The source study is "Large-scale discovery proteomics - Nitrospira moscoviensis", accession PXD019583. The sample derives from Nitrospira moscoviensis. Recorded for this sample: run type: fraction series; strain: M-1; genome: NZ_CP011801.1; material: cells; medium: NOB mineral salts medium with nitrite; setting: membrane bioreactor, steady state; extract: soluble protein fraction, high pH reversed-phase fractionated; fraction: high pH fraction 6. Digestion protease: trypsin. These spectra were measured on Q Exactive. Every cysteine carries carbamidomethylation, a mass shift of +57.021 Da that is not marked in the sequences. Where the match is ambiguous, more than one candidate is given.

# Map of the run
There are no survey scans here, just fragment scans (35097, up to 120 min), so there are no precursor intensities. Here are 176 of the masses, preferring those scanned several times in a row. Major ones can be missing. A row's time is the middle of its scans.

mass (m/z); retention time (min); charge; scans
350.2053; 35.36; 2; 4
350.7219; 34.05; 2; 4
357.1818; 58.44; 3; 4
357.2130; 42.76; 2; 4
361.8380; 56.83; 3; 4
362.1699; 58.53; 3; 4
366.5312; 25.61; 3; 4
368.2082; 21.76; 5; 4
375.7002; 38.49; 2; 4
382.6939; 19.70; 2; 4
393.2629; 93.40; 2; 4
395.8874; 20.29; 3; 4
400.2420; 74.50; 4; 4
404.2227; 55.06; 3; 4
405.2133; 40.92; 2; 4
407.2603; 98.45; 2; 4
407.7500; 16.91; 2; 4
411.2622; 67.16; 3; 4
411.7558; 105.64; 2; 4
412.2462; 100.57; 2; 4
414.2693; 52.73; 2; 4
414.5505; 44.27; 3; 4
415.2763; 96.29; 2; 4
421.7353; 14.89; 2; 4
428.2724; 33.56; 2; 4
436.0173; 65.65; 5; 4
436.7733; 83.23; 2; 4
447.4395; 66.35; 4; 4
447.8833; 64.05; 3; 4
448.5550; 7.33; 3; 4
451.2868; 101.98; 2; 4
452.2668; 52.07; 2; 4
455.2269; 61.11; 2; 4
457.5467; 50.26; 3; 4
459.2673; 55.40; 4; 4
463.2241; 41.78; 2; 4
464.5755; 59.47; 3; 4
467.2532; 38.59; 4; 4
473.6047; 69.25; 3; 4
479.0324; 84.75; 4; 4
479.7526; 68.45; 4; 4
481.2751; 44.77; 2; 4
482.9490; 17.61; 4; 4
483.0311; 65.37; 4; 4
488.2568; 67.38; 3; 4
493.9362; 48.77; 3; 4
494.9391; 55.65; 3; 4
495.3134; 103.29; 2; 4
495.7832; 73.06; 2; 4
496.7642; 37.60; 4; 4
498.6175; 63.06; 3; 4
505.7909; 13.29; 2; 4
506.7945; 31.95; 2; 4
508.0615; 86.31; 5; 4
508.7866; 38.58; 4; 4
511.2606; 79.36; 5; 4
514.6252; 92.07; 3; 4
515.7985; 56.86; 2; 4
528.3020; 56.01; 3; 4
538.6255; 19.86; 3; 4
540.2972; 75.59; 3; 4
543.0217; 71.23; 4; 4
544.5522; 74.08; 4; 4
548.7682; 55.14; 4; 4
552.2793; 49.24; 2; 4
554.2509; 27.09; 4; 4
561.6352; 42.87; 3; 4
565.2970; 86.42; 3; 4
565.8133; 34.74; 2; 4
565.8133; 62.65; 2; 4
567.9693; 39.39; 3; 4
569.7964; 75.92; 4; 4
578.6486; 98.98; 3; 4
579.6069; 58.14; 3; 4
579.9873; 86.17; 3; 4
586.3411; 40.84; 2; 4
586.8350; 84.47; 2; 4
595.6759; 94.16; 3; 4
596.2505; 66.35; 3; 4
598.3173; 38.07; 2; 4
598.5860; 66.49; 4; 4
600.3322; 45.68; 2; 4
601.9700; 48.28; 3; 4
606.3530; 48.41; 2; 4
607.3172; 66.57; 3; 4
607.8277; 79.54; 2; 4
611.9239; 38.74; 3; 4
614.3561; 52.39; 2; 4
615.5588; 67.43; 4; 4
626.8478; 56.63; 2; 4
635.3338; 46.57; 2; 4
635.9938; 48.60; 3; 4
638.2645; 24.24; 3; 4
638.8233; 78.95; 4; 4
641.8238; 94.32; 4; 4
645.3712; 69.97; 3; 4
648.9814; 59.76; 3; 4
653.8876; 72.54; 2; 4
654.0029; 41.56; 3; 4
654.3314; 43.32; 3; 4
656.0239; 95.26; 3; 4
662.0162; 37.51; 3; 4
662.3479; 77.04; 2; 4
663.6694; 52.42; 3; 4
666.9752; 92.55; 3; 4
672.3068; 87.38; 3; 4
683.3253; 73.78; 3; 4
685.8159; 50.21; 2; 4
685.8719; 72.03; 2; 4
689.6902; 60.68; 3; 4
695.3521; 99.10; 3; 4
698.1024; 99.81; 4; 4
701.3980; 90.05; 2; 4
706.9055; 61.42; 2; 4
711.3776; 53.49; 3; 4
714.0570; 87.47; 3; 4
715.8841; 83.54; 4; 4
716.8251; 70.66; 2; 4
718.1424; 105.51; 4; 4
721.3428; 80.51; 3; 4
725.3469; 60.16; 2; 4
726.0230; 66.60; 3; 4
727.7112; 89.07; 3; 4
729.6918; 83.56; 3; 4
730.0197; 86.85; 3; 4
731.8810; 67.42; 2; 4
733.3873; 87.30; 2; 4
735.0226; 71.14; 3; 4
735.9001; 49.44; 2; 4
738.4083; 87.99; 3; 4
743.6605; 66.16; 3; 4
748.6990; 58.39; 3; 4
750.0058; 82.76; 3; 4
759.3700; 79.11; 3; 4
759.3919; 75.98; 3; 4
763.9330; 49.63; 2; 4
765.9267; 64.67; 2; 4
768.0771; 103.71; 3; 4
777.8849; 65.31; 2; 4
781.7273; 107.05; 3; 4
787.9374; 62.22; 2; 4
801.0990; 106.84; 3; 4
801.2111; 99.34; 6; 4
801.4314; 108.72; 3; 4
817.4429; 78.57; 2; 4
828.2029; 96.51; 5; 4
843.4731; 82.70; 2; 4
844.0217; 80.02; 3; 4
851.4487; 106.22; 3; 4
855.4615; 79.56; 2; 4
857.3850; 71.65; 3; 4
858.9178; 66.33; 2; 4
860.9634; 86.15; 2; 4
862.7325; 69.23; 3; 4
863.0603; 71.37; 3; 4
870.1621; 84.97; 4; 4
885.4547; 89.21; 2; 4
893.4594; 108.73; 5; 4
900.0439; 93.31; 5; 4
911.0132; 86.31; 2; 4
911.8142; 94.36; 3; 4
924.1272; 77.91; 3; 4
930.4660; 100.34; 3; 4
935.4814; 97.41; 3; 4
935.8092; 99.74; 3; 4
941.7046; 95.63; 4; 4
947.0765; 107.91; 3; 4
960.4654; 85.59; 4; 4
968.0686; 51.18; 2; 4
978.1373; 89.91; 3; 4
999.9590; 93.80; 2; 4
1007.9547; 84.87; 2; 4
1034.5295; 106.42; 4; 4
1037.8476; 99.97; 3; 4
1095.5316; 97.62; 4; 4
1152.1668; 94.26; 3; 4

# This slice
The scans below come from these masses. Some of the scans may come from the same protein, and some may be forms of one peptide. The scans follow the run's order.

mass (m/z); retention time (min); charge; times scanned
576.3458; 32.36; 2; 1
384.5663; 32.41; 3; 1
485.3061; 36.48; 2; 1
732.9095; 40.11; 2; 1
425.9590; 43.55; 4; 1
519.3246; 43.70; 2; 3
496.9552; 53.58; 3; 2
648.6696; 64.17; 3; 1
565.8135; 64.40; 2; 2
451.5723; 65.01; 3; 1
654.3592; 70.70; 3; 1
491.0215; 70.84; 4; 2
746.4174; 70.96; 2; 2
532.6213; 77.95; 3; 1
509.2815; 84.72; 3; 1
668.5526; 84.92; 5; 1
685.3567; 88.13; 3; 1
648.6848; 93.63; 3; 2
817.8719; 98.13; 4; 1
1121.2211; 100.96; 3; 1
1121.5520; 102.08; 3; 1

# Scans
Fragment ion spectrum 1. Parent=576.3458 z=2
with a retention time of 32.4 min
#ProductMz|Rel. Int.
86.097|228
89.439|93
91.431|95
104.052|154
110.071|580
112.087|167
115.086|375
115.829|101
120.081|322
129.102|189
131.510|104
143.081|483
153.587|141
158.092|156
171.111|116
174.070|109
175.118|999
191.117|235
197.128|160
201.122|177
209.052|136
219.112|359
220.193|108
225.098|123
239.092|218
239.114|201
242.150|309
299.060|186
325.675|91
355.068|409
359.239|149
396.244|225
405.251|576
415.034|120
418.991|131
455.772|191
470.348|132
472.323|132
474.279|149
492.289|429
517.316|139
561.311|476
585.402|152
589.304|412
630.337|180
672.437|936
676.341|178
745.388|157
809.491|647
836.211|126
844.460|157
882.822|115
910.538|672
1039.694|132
First choice: AAVTHSLLLAR, probability 99%
Protein: HTH cro/C1-type domain-containing protein (NITMOv2_3131, A0A0K2GEZ4)
Peaks accounted for:
  175.118 y1
  359.239 y3
  472.323 y4
  585.402 y5
  672.437 y6
  809.491 y7
  405.251 y7^2+
  910.538 y8
  455.772 y8^2+
  143.081 b2
  242.150 b3
  158.092 y1-NH3
  396.244 y7-H2O^2+
  115.086 a2
  171.111 internal-AV
  201.122 internal-VT
  225.098 internal-HS
  239.114 internal-TH
  86.097 imm(L/I)
  110.071 imm(H)
  112.087 imm(R-NH3)

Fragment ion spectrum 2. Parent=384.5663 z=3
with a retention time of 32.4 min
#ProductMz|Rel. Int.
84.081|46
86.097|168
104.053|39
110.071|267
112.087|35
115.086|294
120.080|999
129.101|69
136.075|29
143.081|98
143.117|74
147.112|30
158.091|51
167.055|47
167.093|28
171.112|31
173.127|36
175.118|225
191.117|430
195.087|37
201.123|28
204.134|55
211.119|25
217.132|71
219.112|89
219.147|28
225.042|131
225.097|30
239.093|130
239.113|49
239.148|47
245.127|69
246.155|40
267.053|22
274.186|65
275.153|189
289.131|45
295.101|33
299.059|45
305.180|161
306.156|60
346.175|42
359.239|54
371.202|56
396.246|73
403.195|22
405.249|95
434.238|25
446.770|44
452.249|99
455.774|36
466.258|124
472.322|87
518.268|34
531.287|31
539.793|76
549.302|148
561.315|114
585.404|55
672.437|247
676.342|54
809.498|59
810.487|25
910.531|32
The same neutral mass as scan 1, in a different charge state and at about the same time. The peaks in common include that scan's y1, y3, y4, y5, y6, y7, y7^2+ and y8^2+.
First choice: AAVTHSLLLAR, probability 99%
Protein: HTH cro/C1-type domain-containing protein (NITMOv2_3131, A0A0K2GEZ4)
Peaks accounted for:
  175.118 y1
  246.155 y2
  359.239 y3
  472.322 y4
  585.404 y5
  672.437 y6
  809.498 y7
  405.249 y7^2+
  455.774 y8^2+
  143.081 b2
  158.091 y1-NH3
  396.246 y7-H2O^2+
  446.770 y8-H2O^2+
  115.086 a2
  86.097 imm(L/I)
  110.071 imm(H)
  112.087 imm(R-NH3)

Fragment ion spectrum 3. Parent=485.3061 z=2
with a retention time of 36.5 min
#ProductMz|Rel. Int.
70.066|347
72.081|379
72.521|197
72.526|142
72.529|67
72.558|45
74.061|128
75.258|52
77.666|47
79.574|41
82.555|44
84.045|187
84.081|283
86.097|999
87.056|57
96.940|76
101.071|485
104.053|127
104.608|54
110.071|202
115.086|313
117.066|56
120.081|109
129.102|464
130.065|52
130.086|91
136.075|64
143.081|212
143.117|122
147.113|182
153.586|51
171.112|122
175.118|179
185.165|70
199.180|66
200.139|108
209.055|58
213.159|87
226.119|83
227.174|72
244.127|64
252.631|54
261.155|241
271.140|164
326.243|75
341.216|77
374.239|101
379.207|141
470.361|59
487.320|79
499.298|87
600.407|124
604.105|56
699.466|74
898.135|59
First choice: AAQVLLLNK, probability 99%
Protein: Hydrogenase nickel incorporation protein (hypB, A0A088ND36)
Peaks accounted for:
  147.113 y1
  261.155 y2
  374.239 y3
  487.320 y4
  600.407 y5
  143.081 b2
  271.140 b3
  129.102 y1-H2O
  130.086 y1-NH3
  244.127 y2-NH3
  115.086 a2
  326.243 internal-VLL
  341.216 internal-QVL
  72.081 imm(V)
  84.045 imm(Q-NH3)
  84.081 imm(K-NH3)
  86.097 imm(L/I)
  87.056 imm(N)
  101.071 imm(Q)

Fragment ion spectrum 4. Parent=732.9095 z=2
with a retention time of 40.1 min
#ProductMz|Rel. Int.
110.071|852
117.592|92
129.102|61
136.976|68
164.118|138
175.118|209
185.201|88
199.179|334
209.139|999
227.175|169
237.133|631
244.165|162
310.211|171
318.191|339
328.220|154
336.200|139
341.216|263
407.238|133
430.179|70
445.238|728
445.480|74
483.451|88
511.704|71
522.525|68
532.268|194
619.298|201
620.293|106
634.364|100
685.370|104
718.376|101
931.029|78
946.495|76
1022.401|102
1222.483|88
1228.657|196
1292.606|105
First choice: HVVALNLVSSPGSGK, probability 99%
Protein: Hydrogenase nickel incorporation protein (hypB, A0A088ND36)
Peaks accounted for:
  445.238 y5
  532.268 y6
  619.298 y7
  718.376 y8
  237.133 b2
  336.200 b3
  407.238 b4
  634.364 b6
  129.102 y1-H2O
  318.191 b3-H2O
  209.139 a2
  341.216 internal-LNL
  110.071 imm(H)

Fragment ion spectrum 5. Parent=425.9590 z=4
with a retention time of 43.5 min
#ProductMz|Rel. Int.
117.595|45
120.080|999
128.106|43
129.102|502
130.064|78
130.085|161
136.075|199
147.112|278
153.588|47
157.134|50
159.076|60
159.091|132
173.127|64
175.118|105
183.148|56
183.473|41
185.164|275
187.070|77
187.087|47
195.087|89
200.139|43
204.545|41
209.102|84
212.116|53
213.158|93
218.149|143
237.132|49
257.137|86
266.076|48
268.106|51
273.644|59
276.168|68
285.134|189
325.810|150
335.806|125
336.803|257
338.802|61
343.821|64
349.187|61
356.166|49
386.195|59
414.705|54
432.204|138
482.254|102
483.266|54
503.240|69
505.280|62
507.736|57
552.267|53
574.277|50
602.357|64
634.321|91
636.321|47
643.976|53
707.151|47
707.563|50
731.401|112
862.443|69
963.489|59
First choice: FFHAALDAGHEGVMAK, probability 98%
Protein: Probable DNA ligase (lig, A0A0K2GHU0)
Peaks accounted for:
  147.112 y1
  218.149 y2
  349.187 y3
  505.280 y5
  634.321 y6
  386.195 y7^2+
  414.705 y8^2+
  507.736 y10^2+
  432.204 b3
  503.240 b4
  574.277 b5
  129.102 y1-H2O
  130.085 y1-NH3
  200.139 y2-H2O
  120.080 imm(F)

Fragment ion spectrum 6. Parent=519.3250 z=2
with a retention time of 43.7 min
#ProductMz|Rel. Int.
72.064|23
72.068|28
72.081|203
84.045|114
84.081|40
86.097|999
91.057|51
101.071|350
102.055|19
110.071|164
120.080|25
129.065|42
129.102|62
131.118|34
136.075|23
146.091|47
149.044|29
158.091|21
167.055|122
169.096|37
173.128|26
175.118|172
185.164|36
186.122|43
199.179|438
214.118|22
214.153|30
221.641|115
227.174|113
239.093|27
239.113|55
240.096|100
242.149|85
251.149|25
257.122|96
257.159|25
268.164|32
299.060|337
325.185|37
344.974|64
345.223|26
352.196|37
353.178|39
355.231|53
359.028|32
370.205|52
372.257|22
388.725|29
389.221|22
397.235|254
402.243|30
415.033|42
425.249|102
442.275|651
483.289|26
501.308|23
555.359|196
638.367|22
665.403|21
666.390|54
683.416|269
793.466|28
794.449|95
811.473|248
First choice: LLQQIPAVR, probability 99%
Protein: L-allo-threonine aldolase (ltaA, A0A0K2GAZ3)
Peaks accounted for:
  175.118 y1
  345.223 y3
  442.275 y4
  221.641 y4^2+
  555.359 y5
  683.416 y6
  811.473 y7
  227.174 b2
  355.231 b3
  483.289 b4
  158.091 y1-NH3
  257.159 y2-NH3
  425.249 y4-NH3
  666.390 y6-NH3
  794.449 y7-NH3
  199.179 a2
  169.096 internal-PA
  214.153 internal-LQ-CO
  242.149 internal-LQ
  257.122 internal-QQ
  268.164 internal-PAV
  370.205 internal-LQQ
  72.081 imm(V)
  84.045 imm(Q-NH3)
  86.097 imm(L/I)
  101.071 imm(Q)

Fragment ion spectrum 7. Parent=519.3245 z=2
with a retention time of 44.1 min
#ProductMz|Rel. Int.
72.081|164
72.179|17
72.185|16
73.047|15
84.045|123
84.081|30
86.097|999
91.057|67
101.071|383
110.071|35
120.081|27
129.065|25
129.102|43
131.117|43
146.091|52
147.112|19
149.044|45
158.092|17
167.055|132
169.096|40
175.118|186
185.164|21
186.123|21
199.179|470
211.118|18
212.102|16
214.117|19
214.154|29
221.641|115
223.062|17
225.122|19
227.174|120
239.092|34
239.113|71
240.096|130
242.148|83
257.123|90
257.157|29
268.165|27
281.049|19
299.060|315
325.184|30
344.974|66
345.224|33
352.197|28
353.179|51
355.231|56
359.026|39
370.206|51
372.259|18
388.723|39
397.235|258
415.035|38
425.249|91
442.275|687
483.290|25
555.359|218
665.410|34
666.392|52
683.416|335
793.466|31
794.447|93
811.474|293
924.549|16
The same precursor as scan 6 and at about the same time. Shared peaks include that scan's b4, y1, y3, y4, y4^2+, y5, y6 and y7.
First choice: LLQQIPAVR, probability 99%
Protein: L-allo-threonine aldolase (ltaA, A0A0K2GAZ3)
Peaks accounted for:
  175.118 y1
  345.224 y3
  442.275 y4
  221.641 y4^2+
  555.359 y5
  683.416 y6
  811.474 y7
  924.549 y8
  227.174 b2
  355.231 b3
  483.290 b4
  158.092 y1-NH3
  257.157 y2-NH3
  425.249 y4-NH3
  666.392 y6-NH3
  794.447 y7-NH3
  199.179 a2
  169.096 internal-PA
  214.154 internal-LQ-CO
  242.148 internal-LQ
  257.123 internal-QQ
  268.165 internal-PAV
  370.206 internal-LQQ
  72.081 imm(V)
  84.045 imm(Q-NH3)
  86.097 imm(L/I)
  101.071 imm(Q)

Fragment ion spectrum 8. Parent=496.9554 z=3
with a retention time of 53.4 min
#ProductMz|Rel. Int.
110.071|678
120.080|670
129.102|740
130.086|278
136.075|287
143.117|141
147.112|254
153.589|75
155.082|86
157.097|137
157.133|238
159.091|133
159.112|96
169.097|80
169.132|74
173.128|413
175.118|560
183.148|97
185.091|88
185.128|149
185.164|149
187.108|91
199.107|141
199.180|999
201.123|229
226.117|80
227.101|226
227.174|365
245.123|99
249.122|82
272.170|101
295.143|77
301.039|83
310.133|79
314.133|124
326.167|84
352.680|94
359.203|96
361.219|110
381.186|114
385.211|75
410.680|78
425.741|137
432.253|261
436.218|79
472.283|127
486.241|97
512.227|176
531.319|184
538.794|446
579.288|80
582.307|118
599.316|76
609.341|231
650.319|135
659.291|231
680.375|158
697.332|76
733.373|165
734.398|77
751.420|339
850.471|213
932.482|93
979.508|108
First choice: LIVSPEVAAHLSPR, probability 99%
Protein: HTH cro/C1-type domain-containing protein (NITMOv2_3131, A0A0K2GEZ4)
Peaks accounted for:
  175.118 y1
  272.170 y2
  359.203 y3
  472.283 y4
  609.341 y5
  680.375 y6
  751.420 y7
  850.471 y8
  425.741 y8^2+
  979.508 y9
  538.794 y10^2+
  582.307 y11^2+
  227.174 b2
  734.398 y7-NH3
  199.180 a2
  314.133 internal-SPE
  326.167 internal-PEV
  110.071 imm(H)
Looks chimeric with: HSGVMFVSDVAVSR (3+, m/z 497.58): y3 361.219, b4 381.186, y4 432.253, b5 512.227, y5 531.319, b6 659.291, y7 733.373

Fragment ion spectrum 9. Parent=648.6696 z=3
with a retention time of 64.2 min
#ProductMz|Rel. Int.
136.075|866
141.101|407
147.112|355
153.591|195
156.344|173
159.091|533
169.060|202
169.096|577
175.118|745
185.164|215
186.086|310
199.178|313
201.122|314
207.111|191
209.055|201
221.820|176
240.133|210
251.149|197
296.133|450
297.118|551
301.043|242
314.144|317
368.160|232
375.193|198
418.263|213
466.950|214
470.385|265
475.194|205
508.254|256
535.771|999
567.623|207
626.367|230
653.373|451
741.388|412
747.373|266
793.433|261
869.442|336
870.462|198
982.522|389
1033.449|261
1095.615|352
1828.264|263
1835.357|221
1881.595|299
First choice: QGQPAYGFLLQDHAGTLK, probability 99%
Protein: Uncharacterized protein (NITMOv2_2531, A0A0K2GDM3)
Peaks accounted for:
  147.112 y1
  418.263 y4
  626.367 y6
  741.388 y7
  869.442 y8
  982.522 y9
  1095.615 y10
  186.086 b2
  314.144 b3
  201.122 y4-NH3^2+
  169.060 b2-NH3
  296.133 b3-H2O
  297.118 b3-NH3
  368.160 internal-YGF
  136.075 imm(Y)

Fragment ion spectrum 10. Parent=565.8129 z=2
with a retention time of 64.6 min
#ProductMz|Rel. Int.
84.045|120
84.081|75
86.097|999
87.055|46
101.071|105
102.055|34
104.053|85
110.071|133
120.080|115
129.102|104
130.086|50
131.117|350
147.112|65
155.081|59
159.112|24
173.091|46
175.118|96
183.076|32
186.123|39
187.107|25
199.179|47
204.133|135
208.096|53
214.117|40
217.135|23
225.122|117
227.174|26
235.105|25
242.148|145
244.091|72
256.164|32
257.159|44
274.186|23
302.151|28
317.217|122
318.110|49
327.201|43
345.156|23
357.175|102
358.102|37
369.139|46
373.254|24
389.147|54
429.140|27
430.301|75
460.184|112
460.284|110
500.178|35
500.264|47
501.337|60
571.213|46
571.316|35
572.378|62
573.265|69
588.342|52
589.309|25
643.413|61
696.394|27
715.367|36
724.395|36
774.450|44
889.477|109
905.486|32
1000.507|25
First choice: LQDMAAALLGK, probability 99%
Protein: L-allo-threonine aldolase (ltaA, A0A0K2GAZ3)
Peaks accounted for:
  147.112 y1
  204.133 y2
  317.217 y3
  430.301 y4
  501.337 y5
  572.378 y6
  643.413 y7
  774.450 y8
  889.477 y9
  242.148 b2
  357.175 b3
  129.102 y1-H2O
  130.086 y1-NH3
  186.123 y2-H2O
  187.107 y2-NH3
  1000.507 y10-NH3
  500.264 y10-H2O^2+
  225.122 b2-NH3
  199.179 internal-LL-CO
  214.117 internal-AAA
  227.174 internal-LL
  244.091 internal-QD
  256.164 internal-AAL
  318.110 internal-DMA
  327.201 internal-AAAL
  345.156 internal-MAAA
  389.147 internal-DMAA
  84.045 imm(Q-NH3)
  84.081 imm(K-NH3)
  86.097 imm(L/I)
  101.071 imm(Q)
  104.053 imm(M)

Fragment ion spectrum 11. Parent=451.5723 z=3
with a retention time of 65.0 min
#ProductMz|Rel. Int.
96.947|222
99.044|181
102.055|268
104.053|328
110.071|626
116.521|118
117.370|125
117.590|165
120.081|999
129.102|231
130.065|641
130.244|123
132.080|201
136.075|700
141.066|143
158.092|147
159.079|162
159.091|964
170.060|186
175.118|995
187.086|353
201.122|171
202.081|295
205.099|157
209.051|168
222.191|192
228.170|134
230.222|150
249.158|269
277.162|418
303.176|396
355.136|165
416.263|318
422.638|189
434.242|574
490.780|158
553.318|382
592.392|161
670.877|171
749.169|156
First choice: EGWLSNLHLGAR, probability 99%
Protein: Probable DNA ligase (lig, A0A0K2GHU0)
Peaks accounted for:
  175.118 y1
  303.176 y3
  416.263 y4
  553.318 y5
  277.162 y5^2+
  434.242 y8^2+
  490.780 y9^2+
  158.092 y1-NH3
  355.136 b3-H2O
  102.055 a1
  201.122 internal-LS
  202.081 internal-SN
  110.071 imm(H)
  159.091 imm(W)

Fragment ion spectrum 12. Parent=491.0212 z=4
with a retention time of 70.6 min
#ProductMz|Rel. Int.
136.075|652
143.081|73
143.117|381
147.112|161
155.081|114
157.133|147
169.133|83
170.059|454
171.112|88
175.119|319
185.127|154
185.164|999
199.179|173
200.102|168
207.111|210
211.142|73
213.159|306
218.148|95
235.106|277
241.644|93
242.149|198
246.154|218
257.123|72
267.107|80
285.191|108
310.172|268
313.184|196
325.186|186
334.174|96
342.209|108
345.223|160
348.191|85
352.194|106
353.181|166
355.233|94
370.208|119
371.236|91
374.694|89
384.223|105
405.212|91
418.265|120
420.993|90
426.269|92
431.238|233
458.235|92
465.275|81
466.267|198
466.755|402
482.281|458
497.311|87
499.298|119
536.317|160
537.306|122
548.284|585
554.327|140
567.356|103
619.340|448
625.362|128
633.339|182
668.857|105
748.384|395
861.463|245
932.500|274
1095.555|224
First choice: QAGILAAAGIYALEHHVAR, probability 99%
Protein: L-allo-threonine aldolase (ltaA, A0A0K2GAZ3)
Peaks accounted for:
  175.119 y1
  246.154 y2
  345.223 y3
  482.281 y4
  241.644 y4^2+
  619.340 y5
  310.172 y5^2+
  748.384 y6
  374.694 y6^2+
  861.463 y7
  431.238 y7^2+
  932.500 y8
  466.755 y8^2+
  1095.555 y9
  548.284 y9^2+
  633.339 y11^2+
  668.857 y12^2+
  200.102 b2
  257.123 b3
  370.208 b4
  554.327 b6
  625.362 b7
  458.235 y8-NH3^2+
  352.194 b4-H2O
  353.181 b4-NH3
  465.275 b5-H2O
  466.267 b5-NH3
  536.317 b6-H2O
  537.306 b6-NH3
  342.209 a4
  143.081 internal-AA
  143.117 internal-GI-CO
  157.133 internal-LA-CO
  171.112 internal-GI
  185.127 internal-LA
  207.111 internal-YA-CO
  235.106 internal-YA
  242.149 internal-AGI
  267.107 internal-EH
  313.184 internal-AAGI
  334.174 internal-GIY
  348.191 internal-IYA
  355.233 internal-AGIL
  405.212 internal-AGIY
  136.075 imm(Y)

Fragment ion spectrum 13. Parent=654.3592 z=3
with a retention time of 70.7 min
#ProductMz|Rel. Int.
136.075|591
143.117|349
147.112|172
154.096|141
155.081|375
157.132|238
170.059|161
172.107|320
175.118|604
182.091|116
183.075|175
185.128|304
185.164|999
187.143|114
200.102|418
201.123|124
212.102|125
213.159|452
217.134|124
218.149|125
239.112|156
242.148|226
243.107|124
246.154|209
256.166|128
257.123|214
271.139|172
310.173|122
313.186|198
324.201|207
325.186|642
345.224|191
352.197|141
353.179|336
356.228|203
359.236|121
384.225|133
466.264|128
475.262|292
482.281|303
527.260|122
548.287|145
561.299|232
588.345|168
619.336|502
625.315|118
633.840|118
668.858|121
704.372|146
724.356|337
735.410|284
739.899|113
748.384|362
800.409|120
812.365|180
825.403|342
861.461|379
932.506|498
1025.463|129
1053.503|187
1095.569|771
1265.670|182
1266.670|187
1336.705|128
Same neutral mass as scan 12, in a different charge state and at about the same time. The peaks in common include scan 12's y5, y5^2+, y6, y7, y8, y9, y9^2+ and y12^2+.
First choice: QAGILAAAGIYALEHHVAR, probability 99%
Protein: L-allo-threonine aldolase (ltaA, A0A0K2GAZ3)
Peaks accounted for:
  175.118 y1
  246.154 y2
  345.224 y3
  482.281 y4
  619.336 y5
  310.173 y5^2+
  748.384 y6
  861.461 y7
  932.506 y8
  1095.569 y9
  548.287 y9^2+
  1265.670 y11
  1336.705 y12
  668.858 y12^2+
  704.372 y13^2+
  739.899 y14^2+
  200.102 b2
  257.123 b3
  182.091 b2-H2O
  183.075 b2-NH3
  239.112 b3-H2O
  352.197 b4-H2O
  353.179 b4-NH3
  466.264 b5-NH3
  735.410 b9-H2O
  800.409 b16-NH3^2+
  172.107 a2
  157.132 internal-LA-CO
  185.128 internal-LA
  242.148 internal-AGI
  256.166 internal-LAA
  271.139 internal-AAAG
  313.186 internal-AAGI
  136.075 imm(Y)
  1266.670 y11 M+1
Looks chimeric with: MIDHLSDVNLTYSDLAR (3+, m/z 654.99): y3 359.236, y5 561.299, y6 724.356, y7 825.403, b9 1025.463

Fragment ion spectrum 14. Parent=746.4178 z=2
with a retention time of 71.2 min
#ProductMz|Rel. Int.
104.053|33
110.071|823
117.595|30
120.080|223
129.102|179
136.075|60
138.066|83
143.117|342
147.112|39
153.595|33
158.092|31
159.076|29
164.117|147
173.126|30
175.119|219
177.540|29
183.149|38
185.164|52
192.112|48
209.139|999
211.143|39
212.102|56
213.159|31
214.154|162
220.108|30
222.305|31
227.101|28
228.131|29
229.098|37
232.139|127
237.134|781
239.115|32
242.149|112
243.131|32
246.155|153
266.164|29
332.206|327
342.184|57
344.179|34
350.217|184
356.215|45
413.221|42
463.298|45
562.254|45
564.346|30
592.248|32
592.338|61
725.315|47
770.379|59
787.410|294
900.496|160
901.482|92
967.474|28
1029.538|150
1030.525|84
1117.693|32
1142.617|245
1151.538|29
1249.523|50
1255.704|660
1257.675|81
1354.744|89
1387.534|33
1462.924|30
First choice: HVILELPMIAEAR, probability 99%
Protein: Ribosome maturation factor RimP (yhbC, A0A0K2GJ05)
Peaks accounted for:
  175.119 y1
  246.155 y2
  787.410 y7
  900.496 y8
  1029.538 y9
  1142.617 y10
  1255.704 y11
  237.134 b2
  350.217 b3
  463.298 b4
  592.338 b5
  158.092 y1-NH3
  770.379 y7-NH3
  332.206 b3-H2O
  209.139 a2
  564.346 a5
  183.149 internal-LP-CO
  185.164 internal-VI-CO
  211.143 internal-LP
  213.159 internal-VI
  229.098 internal-PM
  243.131 internal-LE
  342.184 internal-LPM
  356.215 internal-ILE
  413.221 internal-PMIA
  104.053 imm(M)
  110.071 imm(H)

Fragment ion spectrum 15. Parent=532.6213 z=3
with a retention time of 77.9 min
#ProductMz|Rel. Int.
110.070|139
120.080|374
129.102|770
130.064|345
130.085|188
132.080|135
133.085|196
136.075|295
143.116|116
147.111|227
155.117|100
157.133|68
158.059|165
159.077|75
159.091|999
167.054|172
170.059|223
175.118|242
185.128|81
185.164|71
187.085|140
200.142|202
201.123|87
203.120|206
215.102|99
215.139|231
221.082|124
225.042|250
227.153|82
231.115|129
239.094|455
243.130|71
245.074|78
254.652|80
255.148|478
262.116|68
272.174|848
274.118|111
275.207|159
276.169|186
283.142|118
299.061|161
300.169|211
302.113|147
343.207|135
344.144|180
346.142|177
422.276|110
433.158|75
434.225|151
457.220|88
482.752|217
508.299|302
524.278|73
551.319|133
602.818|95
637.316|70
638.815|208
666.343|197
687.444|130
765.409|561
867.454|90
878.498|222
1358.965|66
First choice: ELLYLPPFDPHVR, probability 90%
Protein: Putative Tn7-like transposition protein C (NITMOv2_4278, A0A0K2GI82)
Peaks accounted for:
  175.118 y1
  508.299 y4
  254.652 y4^2+
  434.225 y7^2+
  482.752 y8^2+
  243.130 b2
  215.139 a2
  110.070 imm(H)
  120.080 imm(F)
  136.075 imm(Y)

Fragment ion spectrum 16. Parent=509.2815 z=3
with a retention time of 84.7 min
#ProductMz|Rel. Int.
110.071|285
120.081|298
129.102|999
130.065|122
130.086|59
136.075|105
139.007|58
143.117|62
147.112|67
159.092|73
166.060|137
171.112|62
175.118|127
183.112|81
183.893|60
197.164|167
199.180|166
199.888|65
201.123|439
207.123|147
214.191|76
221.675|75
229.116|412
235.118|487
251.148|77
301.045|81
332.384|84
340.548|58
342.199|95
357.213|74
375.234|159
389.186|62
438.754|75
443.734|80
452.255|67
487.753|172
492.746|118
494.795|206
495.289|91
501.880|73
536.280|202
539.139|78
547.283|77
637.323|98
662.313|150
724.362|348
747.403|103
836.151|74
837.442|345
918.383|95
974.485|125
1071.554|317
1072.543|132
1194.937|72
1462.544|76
First choice: IDLLPHLSFDVTR, probability 99%
Protein: Hydrogenase nickel incorporation protein (hypB, A0A088ND36)
Peaks accounted for:
  175.118 y1
  375.234 y3
  637.323 y5
  724.362 y6
  837.442 y7
  487.753 y8^2+
  1071.554 y9
  536.280 y9^2+
  229.116 b2
  342.199 b3
  201.123 a2
  110.071 imm(H)
  120.081 imm(F)

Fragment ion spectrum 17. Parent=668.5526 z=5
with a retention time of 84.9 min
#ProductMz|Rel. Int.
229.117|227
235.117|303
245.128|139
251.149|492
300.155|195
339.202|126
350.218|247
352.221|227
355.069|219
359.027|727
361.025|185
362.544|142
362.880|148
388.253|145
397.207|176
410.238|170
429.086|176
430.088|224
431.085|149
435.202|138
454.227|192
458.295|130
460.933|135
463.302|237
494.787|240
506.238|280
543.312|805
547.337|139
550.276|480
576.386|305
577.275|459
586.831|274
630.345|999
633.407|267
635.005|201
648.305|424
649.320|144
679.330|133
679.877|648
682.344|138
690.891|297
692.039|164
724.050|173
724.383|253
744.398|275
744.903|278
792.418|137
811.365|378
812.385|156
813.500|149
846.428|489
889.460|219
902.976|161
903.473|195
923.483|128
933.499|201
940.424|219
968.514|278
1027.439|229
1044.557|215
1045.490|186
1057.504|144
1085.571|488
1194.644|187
First choice: ALGPALDVADPFPHAYTLEVSSPGLDRPFKR isolated at M+2, probability 90%
Protein: Ribosome maturation factor RimP (yhbC, A0A0K2GJ05)
Peaks accounted for:
  547.337 y4
  352.221 y5^2+
  494.787 y8^2+
  543.312 y9^2+
  362.544 y9^3+
  586.831 y10^2+
  630.345 y11^2+
  679.877 y12^2+
  744.398 y13^2+
  968.514 y17^2+
  1085.571 y19^2+
  724.050 y19^3+
  339.202 b4
  410.238 b5
  923.483 b10
  300.155 internal-ALD
  397.207 internal-PALD
  550.276 internal-PFPHA
  362.880 y9^3+ M+1
  724.383 y19^3+ M+1
  744.903 y13^2+ M+1

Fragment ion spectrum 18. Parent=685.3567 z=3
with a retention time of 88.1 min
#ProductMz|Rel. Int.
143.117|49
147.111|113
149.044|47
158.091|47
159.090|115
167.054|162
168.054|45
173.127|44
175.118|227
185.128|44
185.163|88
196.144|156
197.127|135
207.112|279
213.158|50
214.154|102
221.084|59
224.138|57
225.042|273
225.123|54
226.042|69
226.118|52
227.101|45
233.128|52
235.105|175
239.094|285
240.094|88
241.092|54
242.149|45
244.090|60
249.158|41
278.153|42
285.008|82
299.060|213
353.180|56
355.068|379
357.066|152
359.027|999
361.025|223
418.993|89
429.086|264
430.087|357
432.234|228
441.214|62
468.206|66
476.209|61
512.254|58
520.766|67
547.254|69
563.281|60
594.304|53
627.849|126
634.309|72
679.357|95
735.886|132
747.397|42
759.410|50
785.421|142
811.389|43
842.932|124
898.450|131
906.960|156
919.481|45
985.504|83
First choice: QLQDVTDRLPEIVDWAR, probability 99%
Protein: Probable DNA ligase (lig, A0A0K2GHU0)
Peaks accounted for:
  175.118 y1
  432.234 y3
  759.410 y6
  985.504 y8
  627.849 y10^2+
  735.886 y12^2+
  785.421 y13^2+
  842.932 y14^2+
  906.960 y15^2+
  242.149 b2
  158.091 y1-NH3
  898.450 y15-NH3^2+
  224.138 b2-H2O
  225.123 b2-NH3
  353.180 b3-NH3
  468.206 b4-NH3
  214.154 a2
  679.357 parent-H2O^3+
  159.090 imm(W)

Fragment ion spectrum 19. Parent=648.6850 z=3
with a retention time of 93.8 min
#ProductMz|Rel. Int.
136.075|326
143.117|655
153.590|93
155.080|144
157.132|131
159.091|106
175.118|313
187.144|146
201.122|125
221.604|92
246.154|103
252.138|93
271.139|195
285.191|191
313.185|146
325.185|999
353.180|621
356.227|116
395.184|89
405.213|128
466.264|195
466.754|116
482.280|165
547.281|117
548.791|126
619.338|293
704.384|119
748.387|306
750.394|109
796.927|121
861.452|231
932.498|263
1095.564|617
Against scan 12, this peptide measures about 17.02 Da lighter. Recurring here: that scan's y1, y2, y4, y5, y6, y8, y8^2+ and y9. Moved by the same mass: scan 12's b4 to 353.180.
First choice: (-17.03)-QAGILAAAGIYALEHHVAR, probability 99%
Protein: L-allo-threonine aldolase (ltaA, A0A0K2GAZ3)
Peaks accounted for:
  175.118 y1
  246.154 y2
  482.280 y4
  619.338 y5
  748.387 y6
  932.498 y8
  466.754 y8^2+
  1095.564 y9
  353.180 b4
  466.264 b5
  155.080 a2
  325.185 a4
  271.139 internal-AAAG
  313.185 internal-AAGI
  405.213 internal-AGIY
  136.075 imm(Y)

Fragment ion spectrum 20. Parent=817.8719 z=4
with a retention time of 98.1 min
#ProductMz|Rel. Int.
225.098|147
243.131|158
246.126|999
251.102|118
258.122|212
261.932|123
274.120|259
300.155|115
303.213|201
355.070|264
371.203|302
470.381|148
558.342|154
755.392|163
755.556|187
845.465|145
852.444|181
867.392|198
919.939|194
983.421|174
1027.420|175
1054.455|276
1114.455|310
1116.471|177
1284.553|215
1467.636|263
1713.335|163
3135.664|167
First choice: none found

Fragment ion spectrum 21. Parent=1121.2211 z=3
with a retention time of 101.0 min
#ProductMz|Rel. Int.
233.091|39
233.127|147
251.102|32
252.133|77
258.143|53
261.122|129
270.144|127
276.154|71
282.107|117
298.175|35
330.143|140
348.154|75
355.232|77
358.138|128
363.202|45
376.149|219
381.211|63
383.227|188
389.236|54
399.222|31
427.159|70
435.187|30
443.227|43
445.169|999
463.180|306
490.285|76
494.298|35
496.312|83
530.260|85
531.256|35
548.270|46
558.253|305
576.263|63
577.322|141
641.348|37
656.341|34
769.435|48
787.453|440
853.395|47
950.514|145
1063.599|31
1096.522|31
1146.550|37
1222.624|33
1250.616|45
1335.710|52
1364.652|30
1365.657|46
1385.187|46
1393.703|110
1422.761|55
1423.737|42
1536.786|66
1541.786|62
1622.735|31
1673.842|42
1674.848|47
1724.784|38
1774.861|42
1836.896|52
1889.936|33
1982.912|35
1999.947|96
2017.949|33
First choice: DPYSIPTALICLENTHNSGGGTIYPLSTIEK, probability 99%
Protein: L-allo-threonine aldolase (ltaA, A0A0K2GAZ3)
Peaks accounted for:
  276.154 y2
  389.236 y3
  490.285 y4
  577.322 y5
  787.453 y7
  950.514 y8
  1063.599 y9
  1335.710 y13
  1536.786 y15
  1673.842 y16
  1393.703 y26^2+
  376.149 b3
  463.180 b4
  576.263 b5
  258.143 y2-H2O
  769.435 y7-H2O
  1999.947 y19-H2O
  1250.616 y23-NH3^2+
  1385.187 y26-NH3^2+
  358.138 b3-H2O
  445.169 b4-H2O
  558.253 b5-H2O
  348.154 a3
  435.187 a4
  548.270 a5
  233.091 internal-YS-H2O
  233.127 internal-PY-CO
  251.102 internal-YS
  252.133 internal-PTA-H2O
  261.122 internal-PY
  270.144 internal-PTA
  298.175 internal-SIP
  383.227 internal-IPTA
  399.222 internal-SIPT
  496.312 internal-PTALI
  641.348 internal-PLSTIE
  656.341 internal-PTALIC
  1674.848 y16 M+1

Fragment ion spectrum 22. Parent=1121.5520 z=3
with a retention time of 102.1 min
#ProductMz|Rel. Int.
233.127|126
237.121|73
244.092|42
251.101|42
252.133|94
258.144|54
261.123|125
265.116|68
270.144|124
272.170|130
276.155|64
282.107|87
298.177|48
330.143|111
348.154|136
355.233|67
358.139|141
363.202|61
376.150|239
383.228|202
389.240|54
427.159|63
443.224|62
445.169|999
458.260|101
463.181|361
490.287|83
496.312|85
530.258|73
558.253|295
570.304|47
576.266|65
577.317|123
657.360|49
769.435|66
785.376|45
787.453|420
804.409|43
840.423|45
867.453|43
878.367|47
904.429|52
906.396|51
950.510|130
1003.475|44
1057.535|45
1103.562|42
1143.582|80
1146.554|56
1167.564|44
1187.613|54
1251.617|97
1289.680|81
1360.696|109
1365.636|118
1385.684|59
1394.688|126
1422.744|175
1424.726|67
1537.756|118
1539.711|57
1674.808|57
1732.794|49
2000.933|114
Relative to scan 21, the neutral mass is about 0.99 Da heavier. Recurring here: that scan's b4, b5, y2, y3, y4, y5, y7 and y8. Shifted by that mass: scan 21's y15 to 1537.756.
First choice: DPYSIPTALICLENTHN(+0.98)SGGGTIYPLSTIEK, probability 75% or DPYSIPTALICLEN(+0.98)THNSGGGTIYPLSTIEK, probability 10% or DPYSIPTALICLENTHNSGGGTIYPLSTIEK isolated at M+1, probability 5%
Protein: L-allo-threonine aldolase (ltaA, A0A0K2GAZ3)
Peaks accounted for (first sequence):
  276.155 y2
  389.240 y3
  490.287 y4
  577.317 y5
  787.453 y7
  950.510 y8
  1422.744 y14
  1537.756 y15
  1146.554 y21^2+
  376.150 b3
  463.181 b4
  576.266 b5
  258.144 y2-H2O
  769.435 y7-H2O
  2000.933 y19-H2O
  1385.684 y26-NH3^2+
  358.139 b3-H2O
  445.169 b4-H2O
  558.253 b5-H2O
  904.429 b16-H2O^2+
  348.154 a3
  233.127 internal-PY-CO
  244.092 internal-EN
  251.101 internal-YS
  252.133 internal-PTA-H2O
  261.123 internal-PY
  270.144 internal-PTA
  298.177 internal-SIP
  383.228 internal-IPTA
  496.312 internal-PTALI

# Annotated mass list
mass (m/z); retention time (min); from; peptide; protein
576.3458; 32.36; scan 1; AAVTHSLLLAR; HTH cro/C1-type domain-containing protein (A0A0K2GEZ4)
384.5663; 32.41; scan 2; AAVTHSLLLAR; HTH cro/C1-type domain-containing protein (A0A0K2GEZ4)
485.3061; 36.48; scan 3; AAQVLLLNK; hypB
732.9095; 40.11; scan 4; HVVALNLVSSPGSGK; hypB
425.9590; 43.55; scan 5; FFHAALDAGHEGVMAK; lig
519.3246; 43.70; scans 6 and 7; LLQQIPAVR; ltaA
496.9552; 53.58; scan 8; LIVSPEVAAHLSPR; HTH cro/C1-type domain-containing protein (A0A0K2GEZ4)
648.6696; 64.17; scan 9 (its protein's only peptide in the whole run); QGQPAYGFLLQDHAGTLK; Uncharacterized protein (A0A0K2GDM3) (rests on one peptide)
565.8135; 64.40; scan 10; LQDMAAALLGK; ltaA
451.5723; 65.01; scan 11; EGWLSNLHLGAR; lig
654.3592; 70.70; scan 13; QAGILAAAGIYALEHHVAR; ltaA
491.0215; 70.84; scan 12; QAGILAAAGIYALEHHVAR; ltaA
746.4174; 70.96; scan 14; HVILELPMIAEAR; yhbC
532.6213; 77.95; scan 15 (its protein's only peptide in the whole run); ELLYLPPFDPHVR; Putative Tn7-like transposition protein C (A0A0K2GI82) (rests on one peptide)
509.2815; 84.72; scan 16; IDLLPHLSFDVTR; hypB
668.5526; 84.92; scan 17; ALGPALDVADPFPHAYTLEVSSPGLDRPFKR isolated at M+2; yhbC
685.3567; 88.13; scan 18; QLQDVTDRLPEIVDWAR; lig
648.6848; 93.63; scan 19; (-17.03)-QAGILAAAGIYALEHHVAR; ltaA
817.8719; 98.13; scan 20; unknown; -
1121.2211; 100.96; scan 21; DPYSIPTALICLENTHNSGGGTIYPLSTIEK; ltaA
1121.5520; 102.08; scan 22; DPYSIPTALICLENTHN(+0.98)SGGGTIYPLSTIEK (modification uncertain); ltaA

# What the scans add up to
- Scans 1, 2 and 8: 2 peptides of HTH cro/C1-type domain-containing protein (NITMOv2_3131, A0A0K2GEZ4). These scans cover residues 67-77 and 80-93 of its 225 residues.
- Scans 3, 4 and 16: 3 peptides of Hydrogenase nickel incorporation protein (hypB, A0A088ND36). These scans cover residues 64-78 and 192-213 of its 258 residues.
- Scans 5, 11 and 18: 3 peptides of Probable DNA ligase (lig, A0A0K2GHU0). These scans cover residues 233-249, 346-361 and 400-411 of its 511 residues.
- Scans 6, 7, 10, 12, 13, 19, 21 and 22: 4 peptides of L-allo-threonine aldolase (ltaA, A0A0K2GAZ3). These scans cover residues 39-49, 123-153, 233-251 and 265-273 of its 343 residues.
- Scans 14 and 17: 2 peptides of Ribosome maturation factor RimP (yhbC, A0A0K2GJ05). These scans cover residues 65-95 and 146-158 of its 163 residues.